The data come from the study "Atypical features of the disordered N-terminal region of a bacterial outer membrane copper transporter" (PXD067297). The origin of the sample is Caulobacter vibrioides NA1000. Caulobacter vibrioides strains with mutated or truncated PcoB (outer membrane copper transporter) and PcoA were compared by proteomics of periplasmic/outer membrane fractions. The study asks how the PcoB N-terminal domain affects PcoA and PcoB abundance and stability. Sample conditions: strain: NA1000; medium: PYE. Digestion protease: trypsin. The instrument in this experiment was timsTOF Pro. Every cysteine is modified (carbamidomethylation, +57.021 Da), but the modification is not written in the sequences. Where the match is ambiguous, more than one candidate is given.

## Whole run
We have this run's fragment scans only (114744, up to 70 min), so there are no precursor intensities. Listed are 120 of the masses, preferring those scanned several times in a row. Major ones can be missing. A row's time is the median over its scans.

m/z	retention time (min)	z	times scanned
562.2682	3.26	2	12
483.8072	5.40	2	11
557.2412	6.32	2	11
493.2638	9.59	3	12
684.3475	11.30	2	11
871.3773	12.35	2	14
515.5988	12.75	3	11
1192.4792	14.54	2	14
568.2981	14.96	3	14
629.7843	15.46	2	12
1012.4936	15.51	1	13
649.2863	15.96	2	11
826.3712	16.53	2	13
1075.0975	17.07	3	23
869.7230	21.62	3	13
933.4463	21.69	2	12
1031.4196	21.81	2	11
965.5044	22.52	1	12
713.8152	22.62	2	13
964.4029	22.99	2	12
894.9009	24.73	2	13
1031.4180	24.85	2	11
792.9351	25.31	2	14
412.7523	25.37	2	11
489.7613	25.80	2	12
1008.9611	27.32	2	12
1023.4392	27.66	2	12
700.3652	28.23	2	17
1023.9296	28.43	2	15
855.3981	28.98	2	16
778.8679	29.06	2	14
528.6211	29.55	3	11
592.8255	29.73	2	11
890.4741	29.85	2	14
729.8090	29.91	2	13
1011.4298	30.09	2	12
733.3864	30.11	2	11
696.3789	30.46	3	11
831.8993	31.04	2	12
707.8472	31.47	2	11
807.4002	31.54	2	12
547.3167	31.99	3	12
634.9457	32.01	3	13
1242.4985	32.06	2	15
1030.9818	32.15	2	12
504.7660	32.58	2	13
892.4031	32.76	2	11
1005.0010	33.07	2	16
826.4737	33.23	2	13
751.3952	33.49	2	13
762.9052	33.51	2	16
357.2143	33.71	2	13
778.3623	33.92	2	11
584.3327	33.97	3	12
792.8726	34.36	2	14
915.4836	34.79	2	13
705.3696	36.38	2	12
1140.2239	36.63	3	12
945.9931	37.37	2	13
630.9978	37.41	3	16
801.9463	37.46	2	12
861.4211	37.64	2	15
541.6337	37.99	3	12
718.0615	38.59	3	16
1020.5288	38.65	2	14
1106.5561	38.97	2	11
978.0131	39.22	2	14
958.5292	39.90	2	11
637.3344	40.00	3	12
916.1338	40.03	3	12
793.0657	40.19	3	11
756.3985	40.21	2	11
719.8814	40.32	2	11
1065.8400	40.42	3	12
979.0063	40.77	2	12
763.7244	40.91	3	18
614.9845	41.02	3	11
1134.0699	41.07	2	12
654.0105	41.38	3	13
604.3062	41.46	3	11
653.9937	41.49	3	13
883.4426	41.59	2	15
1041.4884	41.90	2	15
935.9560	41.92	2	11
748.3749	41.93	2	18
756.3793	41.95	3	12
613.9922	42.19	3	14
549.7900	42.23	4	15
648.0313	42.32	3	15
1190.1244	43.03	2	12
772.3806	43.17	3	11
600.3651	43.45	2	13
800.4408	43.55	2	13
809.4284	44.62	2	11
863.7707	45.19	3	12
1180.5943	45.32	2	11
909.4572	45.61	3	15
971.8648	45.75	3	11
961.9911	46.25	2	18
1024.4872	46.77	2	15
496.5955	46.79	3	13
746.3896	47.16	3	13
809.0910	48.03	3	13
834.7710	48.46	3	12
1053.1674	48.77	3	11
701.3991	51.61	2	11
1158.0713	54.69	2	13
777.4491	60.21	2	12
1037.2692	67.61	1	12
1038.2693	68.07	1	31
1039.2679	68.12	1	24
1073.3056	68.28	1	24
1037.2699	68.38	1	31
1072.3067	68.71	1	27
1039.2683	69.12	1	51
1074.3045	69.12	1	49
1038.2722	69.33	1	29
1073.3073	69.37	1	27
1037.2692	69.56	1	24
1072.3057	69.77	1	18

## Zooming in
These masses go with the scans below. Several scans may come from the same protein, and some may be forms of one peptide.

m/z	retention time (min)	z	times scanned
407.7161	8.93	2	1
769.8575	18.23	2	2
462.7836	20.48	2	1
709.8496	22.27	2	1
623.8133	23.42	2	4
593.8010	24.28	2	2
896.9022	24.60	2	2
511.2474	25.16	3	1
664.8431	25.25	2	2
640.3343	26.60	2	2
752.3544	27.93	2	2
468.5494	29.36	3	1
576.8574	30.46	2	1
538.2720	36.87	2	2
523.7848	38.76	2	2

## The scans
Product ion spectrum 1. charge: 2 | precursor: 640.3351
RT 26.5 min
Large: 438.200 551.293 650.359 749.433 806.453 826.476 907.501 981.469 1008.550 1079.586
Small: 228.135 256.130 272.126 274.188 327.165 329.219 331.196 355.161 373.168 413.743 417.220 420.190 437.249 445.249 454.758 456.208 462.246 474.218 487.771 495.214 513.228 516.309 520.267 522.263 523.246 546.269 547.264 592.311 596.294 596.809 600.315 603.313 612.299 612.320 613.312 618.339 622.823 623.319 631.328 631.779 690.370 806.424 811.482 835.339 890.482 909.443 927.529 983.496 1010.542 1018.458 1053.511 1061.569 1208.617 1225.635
Assignment: EAATTGVVNYVR
Reliability: 99%
Close rivals: none
From: Phospholipid-lipopolysaccharide ABC transporter (CCNA_00307, A0A0H3C504)
Assigned peaks:
m/z 274.188: y2
m/z 437.249: y3
m/z 551.293: y4
m/z 650.359: y5
m/z 749.433: y6
m/z 806.453: y7
m/z 907.501: y8
m/z 1008.550: y9
m/z 1079.586: y10
m/z 272.126: b3
m/z 373.168: b4
m/z 474.218: b5
m/z 890.482: y8-NH3
m/z 445.249: y8-H2O^2
m/z 1061.569: y10-H2O
m/z 355.161: b4-H2O
m/z 456.208: b5-H2O
m/z 513.228: b6-H2O
m/z 612.299: b7-H2O
m/z 631.328: parent-H2O^2

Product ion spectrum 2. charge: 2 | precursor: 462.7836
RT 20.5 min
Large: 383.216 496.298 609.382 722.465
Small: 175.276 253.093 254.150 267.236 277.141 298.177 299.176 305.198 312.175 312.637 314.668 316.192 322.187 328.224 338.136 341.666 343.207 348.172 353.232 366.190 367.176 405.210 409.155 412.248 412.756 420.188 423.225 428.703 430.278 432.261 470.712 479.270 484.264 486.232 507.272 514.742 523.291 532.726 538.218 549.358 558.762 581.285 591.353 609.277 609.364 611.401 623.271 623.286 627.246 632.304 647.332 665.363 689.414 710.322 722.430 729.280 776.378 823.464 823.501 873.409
Assignment: TTILIAHR
Reliability: 99%
Close rivals: none
From: Phospholipid-lipopolysaccharide ABC transporter (CCNA_00307, A0A0H3C504)
Assigned peaks:
m/z 312.175: y2
m/z 383.216: y3
m/z 496.298: y4
m/z 609.382: y5
m/z 305.198: y5^2
m/z 722.465: y6
m/z 823.501: y7
m/z 316.192: b3
m/z 366.190: y3-NH3
m/z 479.270: y4-NH3
m/z 298.177: b3-H2O
m/z 322.187: internal IAH
m/z 328.224: internal TIL

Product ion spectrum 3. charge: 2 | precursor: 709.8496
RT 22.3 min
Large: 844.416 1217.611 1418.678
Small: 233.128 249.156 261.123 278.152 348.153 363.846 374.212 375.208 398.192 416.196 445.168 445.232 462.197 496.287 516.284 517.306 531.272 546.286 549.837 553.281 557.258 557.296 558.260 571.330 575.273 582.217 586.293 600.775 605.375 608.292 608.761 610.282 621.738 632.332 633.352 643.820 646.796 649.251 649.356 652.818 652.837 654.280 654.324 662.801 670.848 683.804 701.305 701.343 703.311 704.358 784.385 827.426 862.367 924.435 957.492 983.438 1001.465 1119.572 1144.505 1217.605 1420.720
Assignment: NSPYLPDDVKDR
Reliability: 99%
Close rivals: none
From: Peptidyl-tRNA hydrolase family protein ArfB (arfB, A0A0H3C7J9)
Assigned peaks:
m/z 517.306: y4
m/z 632.332: y5
m/z 844.416: y7
m/z 957.492: y8
m/z 1217.611: y10
m/z 652.837: y11^2
m/z 462.197: b4
m/z 575.273: b5
m/z 1001.465: b9
m/z 643.820: y11-H2O^2
m/z 445.168: b4-NH3
m/z 558.260: b5-NH3
m/z 654.324: b6-H2O
m/z 983.438: b9-H2O
m/z 701.343: parent-NH3^2
m/z 1418.678: parent
m/z 233.128: internal PY-CO
m/z 261.123: internal PY
m/z 348.153: internal SPY

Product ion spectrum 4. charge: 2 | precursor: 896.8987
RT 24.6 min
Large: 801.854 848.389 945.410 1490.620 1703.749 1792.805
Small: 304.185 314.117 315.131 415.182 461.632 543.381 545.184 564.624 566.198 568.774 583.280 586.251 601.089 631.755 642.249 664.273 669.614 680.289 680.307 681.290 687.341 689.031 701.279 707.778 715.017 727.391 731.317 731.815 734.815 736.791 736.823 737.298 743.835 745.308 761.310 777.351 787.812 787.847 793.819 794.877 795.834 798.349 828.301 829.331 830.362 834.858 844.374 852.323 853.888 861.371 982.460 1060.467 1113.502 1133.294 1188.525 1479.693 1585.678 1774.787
Assignment: AQDLDHPAPDQDGEITA
Reliability: 99%
Close rivals: none
From: Phospholipid-lipopolysaccharide ABC transporter (CCNA_00307, A0A0H3C504)
Assigned peaks:
m/z 304.185: y3
m/z 945.410: y9
m/z 1113.502: y11
m/z 315.131: b3
m/z 777.351: b7
m/z 848.389: b8
m/z 1060.467: b10
m/z 1188.525: b11
m/z 745.308: b14^2
m/z 801.854: b15^2
m/z 1703.749: b16
m/z 586.251: b11-NH3^2
m/z 1585.678: b15-NH3
m/z 1792.805: parent
m/z 415.182: internal DGEI

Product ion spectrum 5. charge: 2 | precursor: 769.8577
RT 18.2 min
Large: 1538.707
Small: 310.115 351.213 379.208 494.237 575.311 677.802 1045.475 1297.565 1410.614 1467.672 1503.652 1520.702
Assignment: AIGHDPDEEIEASR
Reliability: 90%
Close rivals: none
From: Sec-independent protein translocase protein TatC (tatC, A0A0H3CB23)
Assigned peaks:
m/z 575.311: y5
m/z 1045.475: y9
m/z 1297.565: y11
m/z 677.802: y12^2
m/z 1467.672: y13
m/z 379.208: b4
m/z 494.237: b5
m/z 351.213: a4
m/z 1538.707: parent
m/z 310.115: internal GHD

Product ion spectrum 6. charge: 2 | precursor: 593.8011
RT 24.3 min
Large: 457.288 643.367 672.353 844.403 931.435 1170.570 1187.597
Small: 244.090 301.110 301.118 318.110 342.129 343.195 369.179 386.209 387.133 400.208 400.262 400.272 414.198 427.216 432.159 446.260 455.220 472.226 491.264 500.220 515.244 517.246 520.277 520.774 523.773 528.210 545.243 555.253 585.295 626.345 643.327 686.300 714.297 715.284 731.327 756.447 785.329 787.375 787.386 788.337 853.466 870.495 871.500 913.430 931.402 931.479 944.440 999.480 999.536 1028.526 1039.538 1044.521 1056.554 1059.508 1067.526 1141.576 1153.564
Assignment: AALSGDPEDIAK
Reliability: 99%
Close rivals: none
From: Urocanate hydratase (hutU, B8H2R9)
Assigned peaks:
m/z 446.260: y4
m/z 672.353: y6
m/z 787.386: y7
m/z 844.403: y8
m/z 931.435: y9
m/z 1044.521: y10
m/z 343.195: b4
m/z 515.244: b6
m/z 913.430: y9-H2O
m/z 342.129: internal DPE

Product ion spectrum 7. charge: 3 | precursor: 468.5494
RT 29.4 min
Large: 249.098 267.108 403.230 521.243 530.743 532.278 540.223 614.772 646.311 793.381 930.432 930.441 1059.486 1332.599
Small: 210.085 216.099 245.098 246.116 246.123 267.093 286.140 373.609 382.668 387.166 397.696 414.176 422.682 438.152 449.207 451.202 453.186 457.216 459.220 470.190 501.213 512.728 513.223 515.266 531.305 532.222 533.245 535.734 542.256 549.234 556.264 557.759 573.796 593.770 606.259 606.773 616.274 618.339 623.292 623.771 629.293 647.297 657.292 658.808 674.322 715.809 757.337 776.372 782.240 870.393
Assignment: ASWEHFNELDR
Reliability: 99%
Close rivals: none
From: Urocanate hydratase (hutU, B8H2R9)
Assigned peaks:
m/z 403.230: y3
m/z 532.278: y4
m/z 646.311: y5
m/z 793.381: y6
m/z 930.441: y7
m/z 1059.486: y8
m/z 623.292: y9^2
m/z 1332.599: y10
m/z 501.213: b8^2
m/z 557.759: b9^2
m/z 629.293: y5-NH3
m/z 776.372: y6-NH3
m/z 457.216: y7-NH3^2
m/z 521.243: y8-H2O^2
m/z 614.772: y9-NH3^2
m/z 549.234: b9-NH3^2
m/z 606.259: b10-H2O^2
m/z 249.098: internal EH-H2O
m/z 267.108: internal EH
m/z 414.176: internal EHF
m/z 453.186: internal WEH
m/z 540.223: internal SWEH

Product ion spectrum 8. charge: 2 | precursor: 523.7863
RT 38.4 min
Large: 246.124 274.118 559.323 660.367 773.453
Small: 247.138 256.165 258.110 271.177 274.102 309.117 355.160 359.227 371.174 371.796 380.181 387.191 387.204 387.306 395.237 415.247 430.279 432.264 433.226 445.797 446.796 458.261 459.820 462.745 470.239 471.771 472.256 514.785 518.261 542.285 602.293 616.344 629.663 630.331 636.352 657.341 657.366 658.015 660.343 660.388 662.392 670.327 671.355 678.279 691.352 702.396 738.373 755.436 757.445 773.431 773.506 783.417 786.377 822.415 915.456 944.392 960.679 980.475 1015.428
Assignment: SWLTEAALR
Reliability: 99%
Close rivals: none
From: Urocanate hydratase (hutU, B8H2R9)
Assigned peaks:
m/z 430.279: y4
m/z 559.323: y5
m/z 660.367: y6
m/z 773.453: y7
m/z 274.118: b2
m/z 387.204: b3
m/z 271.177: y2-NH3
m/z 755.436: y7-H2O
m/z 470.239: b4-H2O
m/z 670.327: b6-H2O
m/z 246.124: a2
m/z 514.785: parent-H2O^2
m/z 256.165: internal AAL

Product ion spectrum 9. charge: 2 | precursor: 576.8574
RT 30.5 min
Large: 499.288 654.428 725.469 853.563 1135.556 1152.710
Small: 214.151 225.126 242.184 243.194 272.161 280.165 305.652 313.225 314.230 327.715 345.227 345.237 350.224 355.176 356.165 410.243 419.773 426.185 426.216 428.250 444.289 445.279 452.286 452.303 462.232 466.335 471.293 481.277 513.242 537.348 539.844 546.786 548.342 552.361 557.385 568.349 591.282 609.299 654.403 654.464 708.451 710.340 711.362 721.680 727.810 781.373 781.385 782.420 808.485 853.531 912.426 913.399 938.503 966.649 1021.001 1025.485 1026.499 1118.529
Assignment: GELKAPIVIGR
Reliability: 99%
Close rivals: none
From: Urocanate hydratase (hutU, B8H2R9)
Assigned peaks:
m/z 345.227: y3
m/z 444.289: y4
m/z 557.385: y5
m/z 654.428: y6
m/z 327.715: y6^2
m/z 725.469: y7
m/z 853.563: y8
m/z 966.649: y9
m/z 548.342: y10^2
m/z 428.250: b4
m/z 499.288: b5
m/z 808.485: b8
m/z 708.451: y7-NH3
m/z 539.844: y10-NH3^2
m/z 410.243: b4-H2O
m/z 481.277: b5-H2O
m/z 452.286: b9-H2O^2
m/z 272.161: a3
m/z 471.293: a5
m/z 568.349: parent-NH3^2
m/z 1152.710: parent
m/z 242.184: internal LK
m/z 313.225: internal LKA
Probable co-eluting peptide: QLMATFESAR, 2+, precursor 577.29. Ions: y4 462.232, y5 609.299, y7 781.385, y8 912.426

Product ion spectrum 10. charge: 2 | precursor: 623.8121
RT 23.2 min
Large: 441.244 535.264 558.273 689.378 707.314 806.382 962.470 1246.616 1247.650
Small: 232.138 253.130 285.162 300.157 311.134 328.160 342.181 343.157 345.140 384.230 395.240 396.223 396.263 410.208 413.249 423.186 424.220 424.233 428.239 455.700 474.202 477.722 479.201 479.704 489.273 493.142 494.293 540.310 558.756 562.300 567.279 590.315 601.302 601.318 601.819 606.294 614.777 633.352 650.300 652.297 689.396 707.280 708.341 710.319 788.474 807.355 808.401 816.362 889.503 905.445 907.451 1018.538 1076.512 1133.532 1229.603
Assignment: IGNGVVGDMQTR
Reliability: 99%
Close rivals: none
From: Phospholipid-lipopolysaccharide ABC transporter (CCNA_00307, A0A0H3C504)
Assigned peaks:
m/z 535.264: y4
m/z 650.300: y5
m/z 707.314: y6
m/z 806.382: y7
m/z 905.445: y8
m/z 962.470: y9
m/z 1076.512: y10
m/z 1133.532: y11
m/z 567.279: y11^2
m/z 342.181: b4
m/z 441.244: b5
m/z 540.310: b6
m/z 558.273: y11-H2O^2
m/z 558.756: y11-NH3^2
m/z 424.220: b5-NH3
m/z 413.249: a5
m/z 1246.616: parent
m/z 328.160: internal GNGV

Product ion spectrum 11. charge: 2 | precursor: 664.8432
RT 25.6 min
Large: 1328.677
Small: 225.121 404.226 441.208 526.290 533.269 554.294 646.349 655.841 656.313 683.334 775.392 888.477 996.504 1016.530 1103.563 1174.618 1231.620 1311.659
Assignment: PGASQLEIEAASR
Reliability: 99%
Close rivals: none
From: Phospholipid-lipopolysaccharide ABC transporter (CCNA_00307, A0A0H3C504)
Assigned peaks:
m/z 404.226: y4
m/z 533.269: y5
m/z 646.349: y6
m/z 775.392: y7
m/z 888.477: y8
m/z 1016.530: y9
m/z 1103.563: y10
m/z 1174.618: y11
m/z 1231.620: y12
m/z 441.208: b5
m/z 554.294: b6
m/z 683.334: b7
m/z 996.504: b10
m/z 655.841: parent-H2O^2
m/z 1328.677: parent

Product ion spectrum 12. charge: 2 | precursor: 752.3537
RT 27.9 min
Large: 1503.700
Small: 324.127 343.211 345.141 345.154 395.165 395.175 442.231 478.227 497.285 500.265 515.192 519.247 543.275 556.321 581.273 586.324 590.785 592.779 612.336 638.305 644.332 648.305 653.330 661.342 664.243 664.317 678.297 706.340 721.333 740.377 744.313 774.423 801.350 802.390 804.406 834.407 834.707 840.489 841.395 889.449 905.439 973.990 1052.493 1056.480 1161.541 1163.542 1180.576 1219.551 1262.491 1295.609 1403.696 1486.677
Assignment: HADAGYDIALACAR
Reliability: 90%
Close rivals: none
From: Urocanate hydratase (hutU, B8H2R9)
Assigned peaks:
m/z 661.342: y6
m/z 774.423: y7
m/z 889.449: y8
m/z 1180.576: y11
m/z 590.785: y11^2
m/z 1295.609: y12
m/z 648.305: y12^2
m/z 324.127: b3
m/z 395.165: b4
m/z 1163.542: y11-NH3
m/z 1503.700: parent

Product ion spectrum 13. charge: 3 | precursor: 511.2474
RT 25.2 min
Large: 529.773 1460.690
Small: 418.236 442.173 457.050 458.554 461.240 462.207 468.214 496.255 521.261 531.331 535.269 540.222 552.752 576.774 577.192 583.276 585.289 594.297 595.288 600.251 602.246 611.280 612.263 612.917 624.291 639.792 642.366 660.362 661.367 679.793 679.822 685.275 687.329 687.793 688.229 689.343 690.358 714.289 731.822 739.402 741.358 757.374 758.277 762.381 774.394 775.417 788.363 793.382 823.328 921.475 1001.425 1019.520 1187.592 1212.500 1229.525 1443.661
Relative to scan 7, this peptide measures about 128.09 Da heavier. Moved by the same mass, divided by the ion's charge: that scan's y3 to 531.331 (y4 here), y4 to 660.362 (y5 here), y6 to 921.475 (y7 here), y8 to 1187.592 (y9 here), y9^2 to 687.329 (y10^2 here).
Assignment: ASWEHFNELDRK
Reliability: 99%
Close rivals: none
From: Urocanate hydratase (hutU, B8H2R9)
Assigned peaks:
m/z 418.236: y3
m/z 531.331: y4
m/z 660.362: y5
m/z 921.475: y7
m/z 461.240: y7^2
m/z 529.773: y8^2
m/z 1187.592: y9
m/z 594.297: y9^2
m/z 687.329: y10^2
m/z 458.554: y10^3
m/z 1460.690: y11
m/z 1001.425: b8
m/z 1229.525: b10
m/z 642.366: y5-H2O
m/z 757.374: y6-NH3
m/z 521.261: y8-NH3^2
m/z 585.289: y9-H2O^2
m/z 1443.661: y11-NH3
m/z 1212.500: b10-NH3
m/z 540.222: internal SWEH

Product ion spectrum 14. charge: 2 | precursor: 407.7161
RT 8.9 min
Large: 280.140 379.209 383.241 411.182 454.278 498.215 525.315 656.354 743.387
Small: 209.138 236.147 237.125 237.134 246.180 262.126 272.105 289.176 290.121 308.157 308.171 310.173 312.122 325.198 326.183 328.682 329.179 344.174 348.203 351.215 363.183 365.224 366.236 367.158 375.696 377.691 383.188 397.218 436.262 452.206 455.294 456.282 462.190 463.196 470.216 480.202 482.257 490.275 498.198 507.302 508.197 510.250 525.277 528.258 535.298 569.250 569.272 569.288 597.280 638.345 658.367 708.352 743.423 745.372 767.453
Assignment: ASMAAHVK
Reliability: 99%
Close rivals: none
From: Urocanate hydratase (hutU, B8H2R9)
Assigned peaks:
m/z 246.180: y2
m/z 383.241: y3
m/z 454.278: y4
m/z 525.315: y5
m/z 656.354: y6
m/z 328.682: y6^2
m/z 743.387: y7
m/z 290.121: b3
m/z 569.250: b6
m/z 272.105: b3-H2O
m/z 262.126: a3
m/z 209.138: internal HV-CO
m/z 237.134: internal HV
m/z 280.140: internal AAH
m/z 308.171: internal AHV
m/z 379.209: internal AAHV
m/z 411.182: internal MAAH

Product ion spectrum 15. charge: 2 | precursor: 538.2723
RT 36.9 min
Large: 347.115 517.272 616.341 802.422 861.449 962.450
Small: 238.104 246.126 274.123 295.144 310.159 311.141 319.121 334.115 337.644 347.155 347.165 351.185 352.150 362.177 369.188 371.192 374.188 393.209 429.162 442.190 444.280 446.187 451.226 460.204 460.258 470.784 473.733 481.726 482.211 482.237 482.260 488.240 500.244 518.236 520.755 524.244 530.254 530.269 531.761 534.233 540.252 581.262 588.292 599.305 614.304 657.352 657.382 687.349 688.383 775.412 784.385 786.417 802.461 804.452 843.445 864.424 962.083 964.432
Assignment: ICWVGLGDR
Reliability: 99%
Close rivals: none
From: Urocanate hydratase (hutU, B8H2R9)
Assigned peaks:
m/z 347.165: y3
m/z 460.258: y4
m/z 517.272: y5
m/z 616.341: y6
m/z 802.422: y7
m/z 962.450: y8
m/z 481.726: y8^2
m/z 274.123: b2
m/z 460.204: b3
m/z 500.244: y5-NH3
m/z 599.305: y6-NH3
m/z 442.190: b3-H2O
m/z 246.126: a2
m/z 319.121: internal CW-CO
m/z 347.115: internal CW
m/z 446.187: internal CWV

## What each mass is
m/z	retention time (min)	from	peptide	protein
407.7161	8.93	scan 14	ASMAAHVK	hutU
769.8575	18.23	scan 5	AIGHDPDEEIEASR	tatC
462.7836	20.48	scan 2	TTILIAHR	Phospholipid-lipopolysaccharide ABC transporter (A0A0H3C504)
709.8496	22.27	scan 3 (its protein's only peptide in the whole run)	NSPYLPDDVKDR	arfB (rests on one peptide)
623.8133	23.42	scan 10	IGNGVVGDMQTR	Phospholipid-lipopolysaccharide ABC transporter (A0A0H3C504)
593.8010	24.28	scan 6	AALSGDPEDIAK	hutU
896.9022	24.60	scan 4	AQDLDHPAPDQDGEITA	Phospholipid-lipopolysaccharide ABC transporter (A0A0H3C504)
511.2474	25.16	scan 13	ASWEHFNELDRK	hutU
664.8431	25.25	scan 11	PGASQLEIEAASR	Phospholipid-lipopolysaccharide ABC transporter (A0A0H3C504)
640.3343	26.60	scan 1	EAATTGVVNYVR	Phospholipid-lipopolysaccharide ABC transporter (A0A0H3C504)
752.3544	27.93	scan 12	HADAGYDIALACAR	hutU
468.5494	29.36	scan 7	ASWEHFNELDR	hutU
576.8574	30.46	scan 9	GELKAPIVIGR	hutU
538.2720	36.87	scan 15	ICWVGLGDR	hutU
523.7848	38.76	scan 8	SWLTEAALR	hutU

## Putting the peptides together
- Scans 1, 2, 4, 10 and 11: 5 peptides of Phospholipid-lipopolysaccharide ABC transporter (CCNA_00307, A0A0H3C504). These scans cover residues 95-106, 140-151, 456-468, 544-551 and 591-607 of its 607 residues.
- Scans 6, 7, 8, 9, 12, 13, 14 and 15: 8 peptides of Urocanate hydratase (hutU, B8H2R9). These scans cover residues 22-30, 111-122, 299-306, 362-373, 408-416, 430-440 and 531-544 of its 554 residues.